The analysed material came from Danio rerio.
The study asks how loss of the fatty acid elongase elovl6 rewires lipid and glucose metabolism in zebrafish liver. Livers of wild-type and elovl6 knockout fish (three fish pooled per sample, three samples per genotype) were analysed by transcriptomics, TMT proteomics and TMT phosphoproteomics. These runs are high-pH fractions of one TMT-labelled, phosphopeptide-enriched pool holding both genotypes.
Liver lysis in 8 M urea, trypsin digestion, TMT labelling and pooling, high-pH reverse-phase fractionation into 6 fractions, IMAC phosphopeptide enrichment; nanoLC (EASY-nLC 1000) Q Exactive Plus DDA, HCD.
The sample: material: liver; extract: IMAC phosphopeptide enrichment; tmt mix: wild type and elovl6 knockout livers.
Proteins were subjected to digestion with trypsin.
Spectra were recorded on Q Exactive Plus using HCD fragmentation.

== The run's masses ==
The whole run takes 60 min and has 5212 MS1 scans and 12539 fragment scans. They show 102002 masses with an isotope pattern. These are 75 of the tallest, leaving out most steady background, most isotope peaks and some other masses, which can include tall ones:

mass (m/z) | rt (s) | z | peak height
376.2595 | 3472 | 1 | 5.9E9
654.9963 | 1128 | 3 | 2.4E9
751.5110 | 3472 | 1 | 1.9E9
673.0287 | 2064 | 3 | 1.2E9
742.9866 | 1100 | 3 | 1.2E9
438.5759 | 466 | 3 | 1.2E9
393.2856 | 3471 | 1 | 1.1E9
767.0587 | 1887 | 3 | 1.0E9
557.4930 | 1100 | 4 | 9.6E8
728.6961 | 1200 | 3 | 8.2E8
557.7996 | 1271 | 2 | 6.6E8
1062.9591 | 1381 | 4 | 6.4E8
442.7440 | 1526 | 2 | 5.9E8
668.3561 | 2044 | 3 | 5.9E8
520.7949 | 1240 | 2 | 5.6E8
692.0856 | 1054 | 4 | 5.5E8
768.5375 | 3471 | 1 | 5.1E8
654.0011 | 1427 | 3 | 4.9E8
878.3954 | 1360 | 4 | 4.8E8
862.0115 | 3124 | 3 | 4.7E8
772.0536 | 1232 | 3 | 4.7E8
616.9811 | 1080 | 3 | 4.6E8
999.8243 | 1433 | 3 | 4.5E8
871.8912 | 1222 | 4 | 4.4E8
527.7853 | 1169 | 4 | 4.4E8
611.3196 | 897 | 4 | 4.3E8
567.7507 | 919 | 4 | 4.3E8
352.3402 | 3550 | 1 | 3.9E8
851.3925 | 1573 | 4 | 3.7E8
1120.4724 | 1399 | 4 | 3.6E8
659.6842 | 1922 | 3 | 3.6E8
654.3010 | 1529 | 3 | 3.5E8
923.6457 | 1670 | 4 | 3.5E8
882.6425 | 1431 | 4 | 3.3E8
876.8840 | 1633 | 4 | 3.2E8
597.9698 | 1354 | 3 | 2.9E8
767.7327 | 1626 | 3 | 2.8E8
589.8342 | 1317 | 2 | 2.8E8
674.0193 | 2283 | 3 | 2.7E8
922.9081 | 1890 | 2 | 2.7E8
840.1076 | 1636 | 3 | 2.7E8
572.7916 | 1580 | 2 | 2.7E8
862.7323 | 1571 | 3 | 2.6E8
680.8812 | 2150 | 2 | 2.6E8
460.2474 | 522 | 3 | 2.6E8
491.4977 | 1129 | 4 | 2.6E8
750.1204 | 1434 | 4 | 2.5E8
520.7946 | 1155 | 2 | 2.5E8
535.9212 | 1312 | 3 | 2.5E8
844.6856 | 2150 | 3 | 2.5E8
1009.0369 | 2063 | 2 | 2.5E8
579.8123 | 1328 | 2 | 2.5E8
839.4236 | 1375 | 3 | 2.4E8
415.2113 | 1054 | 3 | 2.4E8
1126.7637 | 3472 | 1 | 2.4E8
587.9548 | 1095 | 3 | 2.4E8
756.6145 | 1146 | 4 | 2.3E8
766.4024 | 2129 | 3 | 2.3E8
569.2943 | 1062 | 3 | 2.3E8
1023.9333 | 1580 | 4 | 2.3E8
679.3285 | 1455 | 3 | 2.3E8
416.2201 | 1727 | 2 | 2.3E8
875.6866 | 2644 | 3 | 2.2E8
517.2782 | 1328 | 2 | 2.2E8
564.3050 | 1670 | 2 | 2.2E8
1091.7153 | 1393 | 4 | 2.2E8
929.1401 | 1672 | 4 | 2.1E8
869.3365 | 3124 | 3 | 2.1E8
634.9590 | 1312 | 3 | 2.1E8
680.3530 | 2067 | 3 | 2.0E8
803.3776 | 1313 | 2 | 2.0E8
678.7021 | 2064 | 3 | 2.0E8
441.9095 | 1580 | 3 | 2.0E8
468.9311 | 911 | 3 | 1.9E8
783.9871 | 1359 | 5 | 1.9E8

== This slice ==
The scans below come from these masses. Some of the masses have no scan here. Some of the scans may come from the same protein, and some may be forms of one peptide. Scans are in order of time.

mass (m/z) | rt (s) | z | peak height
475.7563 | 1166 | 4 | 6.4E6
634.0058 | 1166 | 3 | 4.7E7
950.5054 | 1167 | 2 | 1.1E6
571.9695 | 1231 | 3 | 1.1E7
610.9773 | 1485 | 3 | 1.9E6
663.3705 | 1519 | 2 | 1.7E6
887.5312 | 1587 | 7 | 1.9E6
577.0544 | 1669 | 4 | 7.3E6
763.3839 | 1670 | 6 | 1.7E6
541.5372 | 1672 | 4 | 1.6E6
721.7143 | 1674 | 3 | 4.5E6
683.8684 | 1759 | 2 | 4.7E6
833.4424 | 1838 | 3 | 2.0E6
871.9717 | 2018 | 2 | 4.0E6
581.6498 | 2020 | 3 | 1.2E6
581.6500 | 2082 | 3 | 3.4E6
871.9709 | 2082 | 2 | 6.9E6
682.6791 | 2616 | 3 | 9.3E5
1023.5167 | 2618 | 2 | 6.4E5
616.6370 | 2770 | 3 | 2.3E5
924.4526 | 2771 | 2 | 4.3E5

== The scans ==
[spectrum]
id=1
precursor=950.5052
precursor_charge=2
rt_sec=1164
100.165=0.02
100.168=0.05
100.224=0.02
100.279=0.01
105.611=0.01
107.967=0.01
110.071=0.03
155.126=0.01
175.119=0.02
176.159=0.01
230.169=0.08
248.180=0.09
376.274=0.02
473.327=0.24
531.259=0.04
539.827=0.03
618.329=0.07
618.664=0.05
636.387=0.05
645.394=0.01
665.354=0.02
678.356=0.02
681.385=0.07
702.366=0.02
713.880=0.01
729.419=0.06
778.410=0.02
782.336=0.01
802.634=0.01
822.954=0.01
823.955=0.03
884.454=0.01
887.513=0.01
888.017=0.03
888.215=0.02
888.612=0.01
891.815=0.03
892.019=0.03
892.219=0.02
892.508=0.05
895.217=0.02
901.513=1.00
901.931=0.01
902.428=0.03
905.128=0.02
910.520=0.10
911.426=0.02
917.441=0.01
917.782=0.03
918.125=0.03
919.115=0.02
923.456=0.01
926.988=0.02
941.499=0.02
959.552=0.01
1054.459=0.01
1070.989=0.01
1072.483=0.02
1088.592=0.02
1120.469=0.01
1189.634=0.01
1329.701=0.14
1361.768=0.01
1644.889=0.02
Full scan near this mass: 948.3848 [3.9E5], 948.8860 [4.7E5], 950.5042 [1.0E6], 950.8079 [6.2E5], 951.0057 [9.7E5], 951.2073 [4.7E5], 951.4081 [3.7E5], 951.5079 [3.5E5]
Best match: [TMT6plex]-DADK[TMT6plex]AETAS[Phospho]PK[TMT6plex]
P(correct): 0.98
Competing matches: -
Protein: G kinase-anchoring protein 1 (gkap1, Q6NWC9)
Peaks accounted for: 376.274 is y1; 473.327 is y2; 778.410 is y10++; 531.259 is b3; 959.552 is b5; 1088.592 is b6; 1189.634 is b7; 636.387 is y8-H3PO4++; 729.419 is y10-H3PO4++; 1329.701 is b9-H3PO4; 665.354 is b9-H3PO4++; 713.880 is b10-H3PO4++; 901.513 is prec-H3PO4++; 941.499 is prec-H2O++; 230.169 is whole tag

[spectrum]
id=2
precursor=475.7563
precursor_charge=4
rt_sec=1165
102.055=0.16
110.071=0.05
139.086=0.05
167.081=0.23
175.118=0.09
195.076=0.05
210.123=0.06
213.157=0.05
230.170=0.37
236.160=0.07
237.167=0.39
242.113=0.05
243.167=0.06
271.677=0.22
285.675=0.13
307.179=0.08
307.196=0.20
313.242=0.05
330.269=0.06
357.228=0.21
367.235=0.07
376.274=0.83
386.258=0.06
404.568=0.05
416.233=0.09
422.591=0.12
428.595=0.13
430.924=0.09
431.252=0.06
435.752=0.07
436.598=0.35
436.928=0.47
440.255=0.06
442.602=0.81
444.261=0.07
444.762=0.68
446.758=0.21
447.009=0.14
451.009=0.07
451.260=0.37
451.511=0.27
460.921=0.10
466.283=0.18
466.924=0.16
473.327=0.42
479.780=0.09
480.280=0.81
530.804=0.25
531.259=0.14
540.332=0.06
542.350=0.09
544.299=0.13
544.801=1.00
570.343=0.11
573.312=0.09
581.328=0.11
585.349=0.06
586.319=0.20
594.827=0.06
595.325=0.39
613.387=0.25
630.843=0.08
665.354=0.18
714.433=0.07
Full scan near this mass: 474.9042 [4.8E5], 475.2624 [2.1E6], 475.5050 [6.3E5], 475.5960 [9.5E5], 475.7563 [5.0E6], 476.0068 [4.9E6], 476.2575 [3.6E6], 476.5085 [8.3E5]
Same neutral mass as scan 1, at another charge and at about the same time. Shared peaks include that scan's b3, y1 and y2.
Best match: [TMT6plex]-DADK[TMT6plex]AETAS[Phospho]PK[TMT6plex]
P(correct): 0.99
Competing matches: -
Protein: G kinase-anchoring protein 1 (gkap1, Q6NWC9)
Peaks accounted for: 376.274 is y1; 473.327 is y2; 237.167 is y2++; 416.233 is b2; 531.259 is b3; 444.762 is b4++; 480.280 is b5++; 544.801 is b6++; 595.325 is b7++; 630.843 is b8++; 542.350 is y3-H3PO4; 271.677 is y3-H3PO4++; 613.387 is y4-H3PO4; 307.196 is y4-H3PO4++; 714.433 is y5-H3PO4; 435.752 is b4-H2O++; 586.319 is b7-H2O++; 665.354 is b9-H3PO4++; 451.260 is prec-H3PO4++++; 102.055 is E immonium; 230.170 is whole tag; 451.511 is prec-H3PO4++++ 13C

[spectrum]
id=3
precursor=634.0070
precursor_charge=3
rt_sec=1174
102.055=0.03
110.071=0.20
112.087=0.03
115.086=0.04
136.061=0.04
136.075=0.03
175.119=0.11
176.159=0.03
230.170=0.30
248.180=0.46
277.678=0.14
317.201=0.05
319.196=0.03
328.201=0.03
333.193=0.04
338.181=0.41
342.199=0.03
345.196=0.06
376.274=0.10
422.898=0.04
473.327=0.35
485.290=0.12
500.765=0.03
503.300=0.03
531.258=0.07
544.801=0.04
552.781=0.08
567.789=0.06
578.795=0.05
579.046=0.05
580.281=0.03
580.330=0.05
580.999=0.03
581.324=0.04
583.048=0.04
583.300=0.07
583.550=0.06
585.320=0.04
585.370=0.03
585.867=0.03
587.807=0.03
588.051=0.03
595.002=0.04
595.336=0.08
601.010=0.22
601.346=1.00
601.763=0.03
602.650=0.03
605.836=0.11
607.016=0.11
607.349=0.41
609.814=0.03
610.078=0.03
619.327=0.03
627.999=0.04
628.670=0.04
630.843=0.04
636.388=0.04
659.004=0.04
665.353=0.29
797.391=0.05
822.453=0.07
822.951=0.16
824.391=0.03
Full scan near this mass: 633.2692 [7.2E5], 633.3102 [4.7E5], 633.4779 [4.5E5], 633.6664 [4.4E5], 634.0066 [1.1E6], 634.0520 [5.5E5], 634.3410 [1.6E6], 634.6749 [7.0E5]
The same neutral mass as scan 2, in a different charge state and at about the same time. Recurring here: scan 2's b3, b6++, b8++, y1 and y2.
Best match: [TMT6plex]-DADK[TMT6plex]AETAS[Phospho]PK[TMT6plex]
P(correct): 0.98
Competing matches: -
Protein: G kinase-anchoring protein 1 (gkap1, Q6NWC9)
Peaks accounted for: 376.274 is y1; 473.327 is y2; 345.196 is b1; 531.258 is b3; 544.801 is b6++; 630.843 is b8++; 636.388 is y8-H3PO4++; 665.353 is b9-H3PO4++; 317.201 is a1; 601.346 is prec-H3PO4+++; 627.999 is prec-H2O+++; 102.055 is E immonium; 230.170 is whole tag

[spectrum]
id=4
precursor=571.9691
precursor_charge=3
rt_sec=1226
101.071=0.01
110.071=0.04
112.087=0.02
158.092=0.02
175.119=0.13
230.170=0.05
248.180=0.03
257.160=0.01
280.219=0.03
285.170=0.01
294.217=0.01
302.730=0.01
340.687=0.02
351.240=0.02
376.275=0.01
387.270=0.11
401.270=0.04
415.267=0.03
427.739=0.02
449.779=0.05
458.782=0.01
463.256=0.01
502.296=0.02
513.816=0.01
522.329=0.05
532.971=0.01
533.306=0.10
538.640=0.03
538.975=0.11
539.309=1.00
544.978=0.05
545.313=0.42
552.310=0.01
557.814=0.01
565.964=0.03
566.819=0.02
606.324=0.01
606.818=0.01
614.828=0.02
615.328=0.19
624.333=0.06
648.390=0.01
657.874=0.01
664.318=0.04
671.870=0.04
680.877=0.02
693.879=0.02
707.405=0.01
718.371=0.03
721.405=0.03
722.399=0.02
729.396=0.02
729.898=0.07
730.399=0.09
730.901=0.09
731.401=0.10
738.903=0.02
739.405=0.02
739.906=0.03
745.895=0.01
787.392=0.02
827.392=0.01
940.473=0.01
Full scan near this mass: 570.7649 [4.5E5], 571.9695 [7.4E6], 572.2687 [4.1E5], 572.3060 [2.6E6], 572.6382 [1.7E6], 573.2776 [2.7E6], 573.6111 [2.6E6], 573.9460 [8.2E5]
Best match: [TMT6plex]-K[TMT6plex]NQS[Phospho]SEDLVR
P(correct): 0.95
Competing matches: -
Protein: Apoptosis-stimulating of p53 protein 2a isoform X1 (tp53bp2a, F1R419)
Peaks accounted for: 175.119 is y1; 387.270 is y3; 502.296 is y4; 718.371 is y6; 294.217 is b1++; 351.240 is b2++; 415.267 is b3++; 664.318 is b7++; 158.092 is y1-NH3; 257.160 is y2-NH3; 787.392 is y7-H3PO4; 449.779 is b4-H3PO4++; 557.814 is b6-H3PO4++; 615.328 is b7-H3PO4++; 671.870 is b8-H3PO4++; 721.405 is b9-H3PO4++; 539.309 is prec-H3PO4+++; 565.964 is prec-H2O+++; 101.071 is Q immonium; 112.087 is R-NH3 immonium; 230.170 is whole tag

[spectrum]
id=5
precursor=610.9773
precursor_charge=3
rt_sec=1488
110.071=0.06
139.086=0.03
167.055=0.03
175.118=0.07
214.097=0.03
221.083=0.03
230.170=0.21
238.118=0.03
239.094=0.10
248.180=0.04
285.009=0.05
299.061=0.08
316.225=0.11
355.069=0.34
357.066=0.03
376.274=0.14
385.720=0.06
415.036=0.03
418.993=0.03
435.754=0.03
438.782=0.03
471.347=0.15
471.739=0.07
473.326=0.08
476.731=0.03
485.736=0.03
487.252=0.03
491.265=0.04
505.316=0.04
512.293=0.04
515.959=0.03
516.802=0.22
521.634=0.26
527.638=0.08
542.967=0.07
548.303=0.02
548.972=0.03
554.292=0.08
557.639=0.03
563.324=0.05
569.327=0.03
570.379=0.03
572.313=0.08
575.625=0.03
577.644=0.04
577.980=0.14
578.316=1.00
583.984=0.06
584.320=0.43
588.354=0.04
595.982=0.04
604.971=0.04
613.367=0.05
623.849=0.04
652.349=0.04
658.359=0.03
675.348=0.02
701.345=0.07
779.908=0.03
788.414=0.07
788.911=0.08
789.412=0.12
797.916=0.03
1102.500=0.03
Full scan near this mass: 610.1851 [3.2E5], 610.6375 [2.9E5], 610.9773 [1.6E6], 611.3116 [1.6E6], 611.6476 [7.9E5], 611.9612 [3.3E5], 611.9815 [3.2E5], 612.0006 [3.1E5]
Best match: [TMT6plex]-GMS[Phospho]VDSAQDVK[TMT6plex]R
P(correct): 0.90
Competing matches: -
Protein: Transformation/transcription domain-associated protein (trrap, A0A0R4ITC5)
Peaks accounted for: 175.118 is y1; 316.225 is y3++; 516.802 is y7++; 623.849 is y9++; 658.359 is y10-H3PO4++; 487.252 is b3-H3PO4; 701.345 is b5-H3PO4; 1102.500 is b9-H3PO4; 779.908 is b11-H3PO4++; 578.316 is prec-H3PO4+++; 604.971 is prec-H2O+++; 230.170 is whole tag

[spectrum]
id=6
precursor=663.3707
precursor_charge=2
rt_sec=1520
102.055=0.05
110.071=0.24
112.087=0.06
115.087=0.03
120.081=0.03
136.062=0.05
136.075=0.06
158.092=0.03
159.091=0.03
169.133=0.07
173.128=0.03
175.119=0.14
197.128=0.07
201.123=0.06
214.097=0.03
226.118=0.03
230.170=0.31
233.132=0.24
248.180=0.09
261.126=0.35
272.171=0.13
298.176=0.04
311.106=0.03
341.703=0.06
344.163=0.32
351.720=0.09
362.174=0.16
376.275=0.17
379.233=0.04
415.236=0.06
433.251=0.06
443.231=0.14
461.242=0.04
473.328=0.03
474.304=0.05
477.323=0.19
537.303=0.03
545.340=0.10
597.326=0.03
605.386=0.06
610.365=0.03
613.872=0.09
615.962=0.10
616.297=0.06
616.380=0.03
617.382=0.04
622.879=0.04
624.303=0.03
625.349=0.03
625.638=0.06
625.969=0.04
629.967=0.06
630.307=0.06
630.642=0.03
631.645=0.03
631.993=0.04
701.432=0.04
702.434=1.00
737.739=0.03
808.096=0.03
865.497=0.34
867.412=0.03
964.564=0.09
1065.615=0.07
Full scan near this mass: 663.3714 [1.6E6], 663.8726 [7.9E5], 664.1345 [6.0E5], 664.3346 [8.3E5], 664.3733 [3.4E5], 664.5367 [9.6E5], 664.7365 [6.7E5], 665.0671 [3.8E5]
Best match: M[Oxidation]LTVYPQTK[TMT6plex]
P(correct): 0.99
Competing matches: -
Protein: Hemoglobin subunit alpha (hbaa1, Q90487) (or a close relative)
Peaks accounted for: 376.275 is y1; 477.323 is y2; 605.386 is y3; 702.434 is y4; 351.720 is y4++; 865.497 is y5; 433.251 is y5++; 964.564 is y6; 1065.615 is y7; 261.126 is b2; 362.174 is b3; 461.242 is b4; 624.303 is b5; 197.128 is b2-CH4SO; 298.176 is b3-CH4SO; 344.163 is b3-H2O; 443.231 is b4-H2O; 233.132 is a2; 173.128 is int(TV-CO); 201.123 is int(TV); 226.118 is int(PQ); 136.075 is Y immonium; 230.170 is whole tag

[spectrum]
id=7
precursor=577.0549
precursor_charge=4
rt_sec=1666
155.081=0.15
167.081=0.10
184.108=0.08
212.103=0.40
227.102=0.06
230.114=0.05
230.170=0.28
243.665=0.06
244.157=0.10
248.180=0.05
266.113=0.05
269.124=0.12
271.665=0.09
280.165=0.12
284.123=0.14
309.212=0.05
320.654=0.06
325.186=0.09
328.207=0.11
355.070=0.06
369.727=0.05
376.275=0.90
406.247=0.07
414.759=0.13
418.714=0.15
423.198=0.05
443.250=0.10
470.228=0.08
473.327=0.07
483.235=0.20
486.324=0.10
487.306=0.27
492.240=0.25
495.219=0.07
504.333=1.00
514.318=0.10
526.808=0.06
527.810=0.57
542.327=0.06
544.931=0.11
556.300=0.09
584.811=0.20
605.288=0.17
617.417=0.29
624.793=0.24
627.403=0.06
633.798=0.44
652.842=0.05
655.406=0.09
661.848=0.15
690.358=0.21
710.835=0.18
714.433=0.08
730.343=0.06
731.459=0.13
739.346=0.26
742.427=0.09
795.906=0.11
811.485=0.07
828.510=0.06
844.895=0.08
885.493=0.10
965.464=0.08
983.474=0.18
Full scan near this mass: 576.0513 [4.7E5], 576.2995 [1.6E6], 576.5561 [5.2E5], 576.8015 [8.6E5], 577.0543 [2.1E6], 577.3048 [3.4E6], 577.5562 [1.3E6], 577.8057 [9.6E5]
Best match: [TMT6plex]-RSS[Phospho]ITEPEGPGGPNIQK[TMT6plex]
P(correct): 0.55
Competing matches: [TMT6plex]-RS[Phospho]SITEPEGPGGPNIQK[TMT6plex], probability 0.45
Too few site-determining ions to place the modification firmly.
Protein: Apoptosis-stimulating of p53 protein 2a isoform X1 (tp53bp2a, F1R419)
Peaks accounted for, taking the likeliest candidate: 376.275 is y1; 504.333 is y2; 617.417 is y3; 309.212 is y3++; 731.459 is y4; 828.510 is y5; 414.759 is y5++; 320.654 is b3++; 983.474 is b6; 492.240 is b6++; 605.288 is b8++; 633.798 is b9++; 710.835 is b11++; 739.346 is b12++; 844.895 is b14++; 965.464 is b16++; 486.324 is y2-H2O; 487.306 is y2-NH3; 244.157 is y2-NH3++; 714.433 is y4-NH3; 811.485 is y5-NH3; 406.247 is y5-NH3++; 542.327 is b3-H3PO4; 271.665 is b3-H3PO4++; 655.406 is b4-H3PO4; 328.207 is b4-H3PO4++; 418.714 is b5-H2O++; 885.493 is b6-H3PO4; 443.250 is b6-H3PO4++; 483.235 is b6-H2O++; 556.300 is b8-H3PO4++; 584.811 is b9-H3PO4++; 624.793 is b9-H2O++; 661.848 is b11-H3PO4++; 690.358 is b12-H3PO4++; 730.343 is b12-H2O++; 795.906 is b14-H3PO4++; 155.081 is int(GP); 184.108 is int(PN-CO); 212.103 is int(PN); 227.102 is int(EP); 266.113 is int(PEG-H2O); 269.124 is int(GPN); 284.123 is int(PEG); 325.186 is int(PNI); 423.198 is int(PGGPN); 495.219 is int(PEGPGG); 230.170 is whole tag

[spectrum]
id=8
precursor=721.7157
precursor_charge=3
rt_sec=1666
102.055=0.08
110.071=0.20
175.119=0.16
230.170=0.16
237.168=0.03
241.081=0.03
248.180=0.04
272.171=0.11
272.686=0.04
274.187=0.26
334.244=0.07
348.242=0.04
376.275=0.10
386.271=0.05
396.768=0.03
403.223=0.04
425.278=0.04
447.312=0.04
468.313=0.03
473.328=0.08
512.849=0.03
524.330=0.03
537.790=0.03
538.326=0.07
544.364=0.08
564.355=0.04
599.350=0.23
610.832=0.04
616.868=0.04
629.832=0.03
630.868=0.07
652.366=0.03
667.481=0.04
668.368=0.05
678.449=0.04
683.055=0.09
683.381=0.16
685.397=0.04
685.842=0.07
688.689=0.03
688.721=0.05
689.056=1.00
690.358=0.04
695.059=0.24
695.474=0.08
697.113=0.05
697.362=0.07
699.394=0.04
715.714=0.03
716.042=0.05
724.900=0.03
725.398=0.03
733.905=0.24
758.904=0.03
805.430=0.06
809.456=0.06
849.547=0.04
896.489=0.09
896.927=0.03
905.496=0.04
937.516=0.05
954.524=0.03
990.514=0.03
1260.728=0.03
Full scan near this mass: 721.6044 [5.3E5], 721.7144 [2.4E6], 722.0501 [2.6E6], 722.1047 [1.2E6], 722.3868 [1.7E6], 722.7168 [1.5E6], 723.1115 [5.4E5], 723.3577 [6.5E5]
Best match: [TMT6plex]-RVPLPGPEGQHS[Phospho]PVEVR
P(correct): 0.99
Competing matches: -
Protein: Caskin-1 isoform X1 (si:dkeyp-9d4.3, A0A8M3AXR1)
Peaks accounted for: 175.119 is y1; 274.187 is y2; 599.350 is y5; 386.271 is b1; 695.474 is b4; 348.242 is b4++; 396.768 is b5++; 849.547 is b6; 425.278 is b6++; 538.326 is b8++; 1260.728 is b10; 630.868 is b10++; 699.394 is b11++; 668.368 is y6-H3PO4; 805.430 is y7-H3PO4; 990.514 is y9-H3PO4; 685.842 is y13-H3PO4++; 468.313 is b2-NH3; 678.449 is b4-NH3; 733.905 is b12-H3PO4++; 896.489 is b15-H3PO4++; 667.481 is a4; 689.056 is prec-H3PO4+++; 715.714 is prec-H2O+++; 716.042 is prec-NH3+++; 102.055 is E immonium; 110.071 is H immonium; 230.170 is whole tag

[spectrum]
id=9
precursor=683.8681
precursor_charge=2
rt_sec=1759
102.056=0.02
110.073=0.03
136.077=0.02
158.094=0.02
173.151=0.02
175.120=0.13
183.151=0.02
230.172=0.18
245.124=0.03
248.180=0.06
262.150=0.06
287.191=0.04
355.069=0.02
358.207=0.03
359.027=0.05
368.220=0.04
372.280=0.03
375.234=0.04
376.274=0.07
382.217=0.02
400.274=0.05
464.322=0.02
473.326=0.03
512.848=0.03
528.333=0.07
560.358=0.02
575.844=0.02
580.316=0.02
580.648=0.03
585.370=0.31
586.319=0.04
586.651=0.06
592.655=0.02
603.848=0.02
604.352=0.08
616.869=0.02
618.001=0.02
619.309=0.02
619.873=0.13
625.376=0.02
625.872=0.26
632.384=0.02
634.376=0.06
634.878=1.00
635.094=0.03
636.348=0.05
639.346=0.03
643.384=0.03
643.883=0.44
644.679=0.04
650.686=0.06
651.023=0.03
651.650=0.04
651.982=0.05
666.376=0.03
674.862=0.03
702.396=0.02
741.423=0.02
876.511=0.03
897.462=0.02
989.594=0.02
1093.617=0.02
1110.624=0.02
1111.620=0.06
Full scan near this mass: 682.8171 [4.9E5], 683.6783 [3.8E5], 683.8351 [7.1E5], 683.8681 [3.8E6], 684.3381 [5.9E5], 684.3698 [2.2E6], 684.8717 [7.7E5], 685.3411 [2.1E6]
Best match: [TMT6plex]-GIEHDNPISR
P(correct): 0.85
Competing matches: -
Protein: Transformation/transcription domain-associated protein (trrap, A0A0R4ITC5)
Peaks accounted for: 175.120 is y1; 262.150 is y2; 375.234 is y3; 287.191 is b1; 400.274 is b2; 666.376 is b4; 158.094 is y1-NH3; 245.124 is y2-NH3; 358.207 is y3-NH3; 372.280 is a2; 674.862 is prec-H2O++; 110.073 is H immonium; 230.172 is whole tag

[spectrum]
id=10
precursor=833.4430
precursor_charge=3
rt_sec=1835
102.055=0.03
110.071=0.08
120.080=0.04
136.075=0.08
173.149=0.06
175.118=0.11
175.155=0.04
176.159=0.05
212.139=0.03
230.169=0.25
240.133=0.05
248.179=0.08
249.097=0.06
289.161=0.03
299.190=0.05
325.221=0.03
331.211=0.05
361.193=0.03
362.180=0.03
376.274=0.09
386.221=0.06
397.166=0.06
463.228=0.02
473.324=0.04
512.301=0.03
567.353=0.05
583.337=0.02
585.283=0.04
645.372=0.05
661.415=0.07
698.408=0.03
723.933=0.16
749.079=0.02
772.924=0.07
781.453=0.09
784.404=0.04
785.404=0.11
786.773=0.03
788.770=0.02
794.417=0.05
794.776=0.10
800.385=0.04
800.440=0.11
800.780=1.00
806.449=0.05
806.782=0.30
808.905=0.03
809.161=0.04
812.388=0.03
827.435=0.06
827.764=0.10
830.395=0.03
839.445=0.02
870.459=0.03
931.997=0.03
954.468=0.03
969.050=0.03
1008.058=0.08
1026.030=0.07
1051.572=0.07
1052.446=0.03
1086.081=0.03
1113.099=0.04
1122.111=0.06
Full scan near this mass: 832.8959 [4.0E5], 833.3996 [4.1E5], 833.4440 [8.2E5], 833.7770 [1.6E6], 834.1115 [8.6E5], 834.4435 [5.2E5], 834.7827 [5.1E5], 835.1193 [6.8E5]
Best match: [TMT6plex]-S[Phospho]SPQLDDAIEK[TMT6plex]DK[TMT6plex]ER
P(correct): 0.95
Competing matches: -
Protein: Non-receptor tyrosine-protein kinase TNK1 isoform X1 (tnk1, A0A8M2BJK0)
Peaks accounted for: 175.118 is y1; 661.415 is y3; 331.211 is y3++; 567.353 is y5++; 723.933 is y8++; 781.453 is y9++; 1008.058 is y13++; 1051.572 is y14++; 397.166 is b1; 1052.446 is b7; 386.221 is b2-H3PO4; 839.445 is b6-H3PO4; 954.468 is b7-H3PO4; 870.459 is b12-H3PO4++; 800.780 is prec-H3PO4+++; 827.435 is prec-H2O+++; 827.764 is prec-NH3+++; 102.055 is E immonium; 230.169 is whole tag

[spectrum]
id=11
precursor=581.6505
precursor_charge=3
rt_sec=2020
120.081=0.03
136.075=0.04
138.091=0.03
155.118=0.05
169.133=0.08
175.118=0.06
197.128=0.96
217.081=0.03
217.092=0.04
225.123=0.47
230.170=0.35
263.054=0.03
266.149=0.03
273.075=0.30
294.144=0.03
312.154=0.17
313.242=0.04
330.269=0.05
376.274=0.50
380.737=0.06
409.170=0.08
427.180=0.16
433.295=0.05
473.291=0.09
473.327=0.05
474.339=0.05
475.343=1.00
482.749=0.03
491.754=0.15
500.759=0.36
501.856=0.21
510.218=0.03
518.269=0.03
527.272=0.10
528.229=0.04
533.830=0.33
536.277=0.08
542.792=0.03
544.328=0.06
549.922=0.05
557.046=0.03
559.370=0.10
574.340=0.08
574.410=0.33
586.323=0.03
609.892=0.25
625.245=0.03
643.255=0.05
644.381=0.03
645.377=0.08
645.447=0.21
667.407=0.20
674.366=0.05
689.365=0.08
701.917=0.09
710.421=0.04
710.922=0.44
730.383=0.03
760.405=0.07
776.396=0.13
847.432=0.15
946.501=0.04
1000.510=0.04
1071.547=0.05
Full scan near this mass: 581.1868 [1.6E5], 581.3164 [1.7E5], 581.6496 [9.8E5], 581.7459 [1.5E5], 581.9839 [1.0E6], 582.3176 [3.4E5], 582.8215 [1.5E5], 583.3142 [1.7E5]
Best match: [Acetyl]-S[Phospho]LSDTDK[TMT6plex]AVVK[TMT6plex]
P(correct): 0.95
Competing matches: [Acetyl]-SLS[Phospho]DTDK[TMT6plex]AVVK[TMT6plex], probability 0.05
Too few site-determining ions to place the modification firmly.
Protein: Hemoglobin subunit alpha (hbaa1, Q90487) (or a close relative)
Peaks accounted for, taking the likeliest candidate: 376.274 is y1; 475.343 is y2; 574.410 is y3; 645.447 is y4; 501.856 is y5++; 559.370 is y6++; 609.892 is y7++; 667.407 is y8++; 710.922 is y9++; 701.917 is y9-H2O++; 225.123 is b2-H3PO4; 312.154 is b3-H3PO4; 427.180 is b4-H3PO4; 528.229 is b5-H3PO4; 643.255 is b6-H3PO4; 1000.510 is b7-H3PO4; 500.759 is b7-H3PO4++; 1071.547 is b8-H3PO4; 536.277 is b8-H3PO4++; 217.081 is int(DT); 473.291 is int(DK[TMT6plex]); 544.328 is int(DK[TMT6plex]A); 574.340 is int(TDK[TMT6plex]); 645.377 is int(TDK[TMT6plex]A); 689.365 is int(DTDK[TMT6plex]); 230.170 is whole tag

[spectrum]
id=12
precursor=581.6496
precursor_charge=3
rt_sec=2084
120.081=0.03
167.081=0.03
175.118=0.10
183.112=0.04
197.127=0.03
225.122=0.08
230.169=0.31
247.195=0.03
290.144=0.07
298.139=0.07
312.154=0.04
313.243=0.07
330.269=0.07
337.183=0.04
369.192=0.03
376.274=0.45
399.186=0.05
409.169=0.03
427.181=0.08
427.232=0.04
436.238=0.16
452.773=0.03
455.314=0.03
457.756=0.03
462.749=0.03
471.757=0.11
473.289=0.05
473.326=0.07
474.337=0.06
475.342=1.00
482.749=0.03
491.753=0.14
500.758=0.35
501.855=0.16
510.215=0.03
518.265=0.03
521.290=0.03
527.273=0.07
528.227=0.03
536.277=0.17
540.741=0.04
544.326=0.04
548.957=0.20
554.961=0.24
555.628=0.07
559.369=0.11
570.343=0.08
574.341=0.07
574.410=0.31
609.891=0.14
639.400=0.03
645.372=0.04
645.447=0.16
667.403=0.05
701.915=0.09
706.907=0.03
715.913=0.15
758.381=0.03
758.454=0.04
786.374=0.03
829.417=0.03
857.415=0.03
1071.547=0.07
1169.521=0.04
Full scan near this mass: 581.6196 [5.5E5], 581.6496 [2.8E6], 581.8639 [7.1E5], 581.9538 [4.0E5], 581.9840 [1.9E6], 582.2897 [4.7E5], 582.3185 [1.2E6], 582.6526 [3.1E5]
The same precursor as scan 11. A modification may sit on another residue here, which would move the fragments between the two sites. Shared peaks include that scan's y1, y2, y3, y4, y5++, y6++, y7++ and y8++.
Best match: [Acetyl]-SLS[Phospho]DTDK[TMT6plex]AVVK[TMT6plex]
P(correct): 0.95
Competing matches: -
Protein: Hemoglobin subunit alpha (hbaa1, Q90487) (or a close relative)
Peaks accounted for: 376.274 is y1; 475.342 is y2; 574.410 is y3; 645.447 is y4; 501.855 is y5++; 559.369 is y6++; 609.891 is y7++; 667.403 is y8++; 1169.521 is b8; 701.915 is y9-H3PO4++; 758.454 is y10-H3PO4++; 225.122 is b2-H2O; 312.154 is b3-H3PO4; 427.181 is b4-H3PO4; 528.227 is b5-H3PO4; 500.758 is b7-H3PO4++; 540.741 is b7-H2O++; 1071.547 is b8-H3PO4; 536.277 is b8-H3PO4++; 473.289 is int(DK[TMT6plex]); 544.326 is int(DK[TMT6plex]A); 574.341 is int(TDK[TMT6plex]); 645.372 is int(TDK[TMT6plex]A); 230.169 is whole tag

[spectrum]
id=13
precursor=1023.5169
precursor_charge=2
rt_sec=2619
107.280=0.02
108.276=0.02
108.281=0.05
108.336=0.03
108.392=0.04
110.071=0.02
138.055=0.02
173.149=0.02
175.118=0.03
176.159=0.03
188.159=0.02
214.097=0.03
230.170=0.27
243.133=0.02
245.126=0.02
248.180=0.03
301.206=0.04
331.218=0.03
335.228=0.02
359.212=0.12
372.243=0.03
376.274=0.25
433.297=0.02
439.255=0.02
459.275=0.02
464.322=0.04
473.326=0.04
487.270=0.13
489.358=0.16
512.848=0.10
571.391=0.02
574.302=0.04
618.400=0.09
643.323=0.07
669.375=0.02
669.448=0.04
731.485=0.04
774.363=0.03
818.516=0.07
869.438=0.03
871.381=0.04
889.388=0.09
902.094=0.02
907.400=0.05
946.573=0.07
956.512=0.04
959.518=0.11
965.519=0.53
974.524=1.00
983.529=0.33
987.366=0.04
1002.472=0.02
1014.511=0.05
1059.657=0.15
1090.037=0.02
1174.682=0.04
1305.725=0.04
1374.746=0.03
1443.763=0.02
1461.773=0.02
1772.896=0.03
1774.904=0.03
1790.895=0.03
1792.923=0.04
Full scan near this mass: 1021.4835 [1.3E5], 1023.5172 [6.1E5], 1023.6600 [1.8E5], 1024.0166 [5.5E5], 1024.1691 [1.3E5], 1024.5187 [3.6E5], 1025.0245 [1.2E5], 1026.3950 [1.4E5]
Best match: [TMT6plex]-EQSS[Phospho]MDIQSLELK[TMT6plex]
P(correct): 0.99
Competing matches: -
Protein: NEDD4-binding protein 2 (n4bp2, A0JMG4)
Peaks accounted for: 376.274 is y1; 489.358 is y2; 618.400 is y3; 731.485 is y4; 818.516 is y5; 946.573 is y6; 1059.657 is y7; 1174.682 is y8; 1305.725 is y9; 359.212 is b1; 487.270 is b2; 574.302 is b3; 987.366 is b6; 1374.746 is y10-H3PO4; 1461.773 is y11-H3PO4; 643.323 is b4-H3PO4; 774.363 is b5-H3PO4; 889.388 is b6-H3PO4; 1002.472 is b7-H3PO4; 331.218 is a1; 459.275 is a2; 974.524 is prec-H3PO4++; 1014.511 is prec-H2O++; 243.133 is int(LE); 230.170 is whole tag

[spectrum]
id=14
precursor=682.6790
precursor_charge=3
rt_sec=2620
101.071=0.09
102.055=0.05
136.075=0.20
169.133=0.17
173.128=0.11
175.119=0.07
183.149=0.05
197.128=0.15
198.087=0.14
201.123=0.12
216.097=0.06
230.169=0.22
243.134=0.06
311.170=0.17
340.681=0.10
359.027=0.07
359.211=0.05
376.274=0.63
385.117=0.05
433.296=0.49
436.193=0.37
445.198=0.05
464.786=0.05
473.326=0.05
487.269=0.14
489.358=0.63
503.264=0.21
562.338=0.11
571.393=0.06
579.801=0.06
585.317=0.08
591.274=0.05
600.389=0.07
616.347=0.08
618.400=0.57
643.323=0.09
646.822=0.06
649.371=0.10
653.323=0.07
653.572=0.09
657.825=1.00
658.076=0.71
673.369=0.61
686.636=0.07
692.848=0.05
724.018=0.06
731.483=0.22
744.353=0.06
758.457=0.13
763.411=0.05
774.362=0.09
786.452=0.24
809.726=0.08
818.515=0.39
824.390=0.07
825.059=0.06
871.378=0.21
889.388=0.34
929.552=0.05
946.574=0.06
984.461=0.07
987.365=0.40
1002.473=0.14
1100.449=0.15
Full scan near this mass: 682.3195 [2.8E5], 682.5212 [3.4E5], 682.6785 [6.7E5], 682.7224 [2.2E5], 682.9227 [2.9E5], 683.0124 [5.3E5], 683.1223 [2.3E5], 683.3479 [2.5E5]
Same neutral mass as scan 13, in a different charge state and at about the same time. A modification may sit on another residue here, which would move the fragments between the two sites. Shared peaks include scan 13's b2, b6, y1, y2, y3, y4, y5 and y6.
Best match: [TMT6plex]-EQS[Phospho]SMDIQSLELK[TMT6plex]
P(correct): 0.65
Competing matches: [TMT6plex]-EQSS[Phospho]MDIQSLELK[TMT6plex], probability 0.30
Too few site-determining ions to place the modification firmly.
Protein: NEDD4-binding protein 2 (n4bp2, A0JMG4)
Peaks accounted for, taking the likeliest candidate: 376.274 is y1; 489.358 is y2; 618.400 is y3; 731.483 is y4; 818.515 is y5; 946.574 is y6; 359.211 is b1; 487.269 is b2; 987.365 is b6; 1100.449 is b7; 600.389 is y3-H2O; 929.552 is y6-NH3; 464.786 is y6-H2O++; 643.323 is b4-H3PO4; 774.362 is b5-H3PO4; 889.388 is b6-H3PO4; 1002.473 is b7-H3PO4; 101.071 is Q immonium; 102.055 is E immonium; 230.169 is whole tag

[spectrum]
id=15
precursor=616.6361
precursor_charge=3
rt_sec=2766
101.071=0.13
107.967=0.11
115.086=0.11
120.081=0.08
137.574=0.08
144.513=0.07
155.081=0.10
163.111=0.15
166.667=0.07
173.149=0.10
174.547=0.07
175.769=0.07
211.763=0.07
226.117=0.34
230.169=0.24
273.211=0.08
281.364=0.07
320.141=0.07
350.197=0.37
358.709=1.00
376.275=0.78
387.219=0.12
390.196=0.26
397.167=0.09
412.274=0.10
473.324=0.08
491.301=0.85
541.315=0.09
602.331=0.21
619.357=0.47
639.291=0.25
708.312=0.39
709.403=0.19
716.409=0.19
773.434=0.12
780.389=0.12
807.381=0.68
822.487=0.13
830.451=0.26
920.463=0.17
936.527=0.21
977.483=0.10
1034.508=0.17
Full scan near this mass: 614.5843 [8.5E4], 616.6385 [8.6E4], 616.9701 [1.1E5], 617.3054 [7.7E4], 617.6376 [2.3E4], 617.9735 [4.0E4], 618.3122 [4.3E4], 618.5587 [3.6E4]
Best match: [TMT6plex]-S[Phospho]LES[Phospho]VLGGPQDK[TMT6plex]
P(correct): 0.99
Competing matches: -
Protein: Non-receptor tyrosine-protein kinase TNK1 isoform X1 (tnk1, A0A8M2BJK0)
Peaks accounted for: 376.275 is y1; 491.301 is y2; 619.357 is y3; 716.409 is y4; 358.709 is y4++; 773.434 is y5; 387.219 is y5++; 830.451 is y6; 397.167 is b1; 639.291 is b3; 602.331 is y3-NH3; 350.197 is y4-NH3++; 412.274 is b2-H3PO4; 541.315 is b3-H3PO4; 708.312 is b4-H3PO4; 807.381 is b5-H3PO4; 920.463 is b6-H3PO4; 977.483 is b7-H3PO4; 1034.508 is b8-H3PO4; 155.081 is int(GP); 226.117 is int(PQ); 101.071 is Q immonium; 230.169 is whole tag

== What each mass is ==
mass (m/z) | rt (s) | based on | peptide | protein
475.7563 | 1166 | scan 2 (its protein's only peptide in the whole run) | [TMT6plex]-DADK[TMT6plex]AETAS[Phospho]PK[TMT6plex] | gkap1 (rests on one peptide)
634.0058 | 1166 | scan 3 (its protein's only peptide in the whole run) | [TMT6plex]-DADK[TMT6plex]AETAS[Phospho]PK[TMT6plex] | gkap1 (rests on one peptide)
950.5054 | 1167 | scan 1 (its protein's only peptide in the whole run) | [TMT6plex]-DADK[TMT6plex]AETAS[Phospho]PK[TMT6plex] | gkap1 (rests on one peptide)
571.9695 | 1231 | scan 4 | [TMT6plex]-K[TMT6plex]NQS[Phospho]SEDLVR | tp53bp2a
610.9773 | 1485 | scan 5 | [TMT6plex]-GMS[Phospho]VDSAQDVK[TMT6plex]R | trrap
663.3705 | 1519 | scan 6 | M[Oxidation]LTVYPQTK[TMT6plex] | hbaa1 (or a close relative)
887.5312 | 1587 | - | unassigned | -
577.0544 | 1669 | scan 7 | [TMT6plex]-RSS[Phospho]ITEPEGPGGPNIQK[TMT6plex] (site uncertain) | tp53bp2a
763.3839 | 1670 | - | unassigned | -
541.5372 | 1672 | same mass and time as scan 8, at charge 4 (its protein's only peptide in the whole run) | [TMT6plex]-RVPLPGPEGQHS[Phospho]PVEVR | si:dkeyp-9d4.3 (rests on one peptide)
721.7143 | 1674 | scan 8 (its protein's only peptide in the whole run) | [TMT6plex]-RVPLPGPEGQHS[Phospho]PVEVR | si:dkeyp-9d4.3 (rests on one peptide)
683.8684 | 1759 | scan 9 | [TMT6plex]-GIEHDNPISR | trrap
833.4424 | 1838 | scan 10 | [TMT6plex]-S[Phospho]SPQLDDAIEK[TMT6plex]DK[TMT6plex]ER | tnk1
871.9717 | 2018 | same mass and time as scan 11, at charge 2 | [Acetyl]-S[Phospho]LSDTDK[TMT6plex]AVVK[TMT6plex] (site uncertain) | hbaa1 (or a close relative)
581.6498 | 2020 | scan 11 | [Acetyl]-S[Phospho]LSDTDK[TMT6plex]AVVK[TMT6plex] (site uncertain) | hbaa1 (or a close relative)
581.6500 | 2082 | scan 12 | [Acetyl]-SLS[Phospho]DTDK[TMT6plex]AVVK[TMT6plex] | hbaa1 (or a close relative)
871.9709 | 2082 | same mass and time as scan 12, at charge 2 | [Acetyl]-SLS[Phospho]DTDK[TMT6plex]AVVK[TMT6plex] | hbaa1 (or a close relative)
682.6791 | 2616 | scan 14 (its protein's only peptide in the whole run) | [TMT6plex]-EQS[Phospho]SMDIQSLELK[TMT6plex] (site uncertain) | n4bp2 (rests on one peptide)
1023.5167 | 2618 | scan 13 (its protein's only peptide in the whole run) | [TMT6plex]-EQSS[Phospho]MDIQSLELK[TMT6plex] | n4bp2 (rests on one peptide)
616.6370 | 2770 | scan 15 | [TMT6plex]-S[Phospho]LES[Phospho]VLGGPQDK[TMT6plex] | tnk1
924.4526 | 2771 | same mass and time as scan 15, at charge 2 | [TMT6plex]-S[Phospho]LES[Phospho]VLGGPQDK[TMT6plex] | tnk1

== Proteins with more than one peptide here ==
- Scans 4 and 7: 2 peptides of Apoptosis-stimulating of p53 protein 2a isoform X1 (tp53bp2a, F1R419). These scans cover residues 452-461 and 686-702 of its 1060 residues.
- Scans 5 and 9: 2 peptides of Transformation/transcription domain-associated protein (trrap, A0A0R4ITC5). These scans cover residues 2027-2038 and 3587-3596 of its 3841 residues.
- Scans 6, 11 and 12: 2 peptides of Hemoglobin subunit alpha (hbaa1, Q90487). These scans cover residues 2-12 and 33-41 of its 143 residues.
- Scans 10 and 15: 2 peptides of Non-receptor tyrosine-protein kinase TNK1 isoform X1 (tnk1, A0A8M2BJK0). These scans cover residues 497-508 and 607-621 of its 733 residues.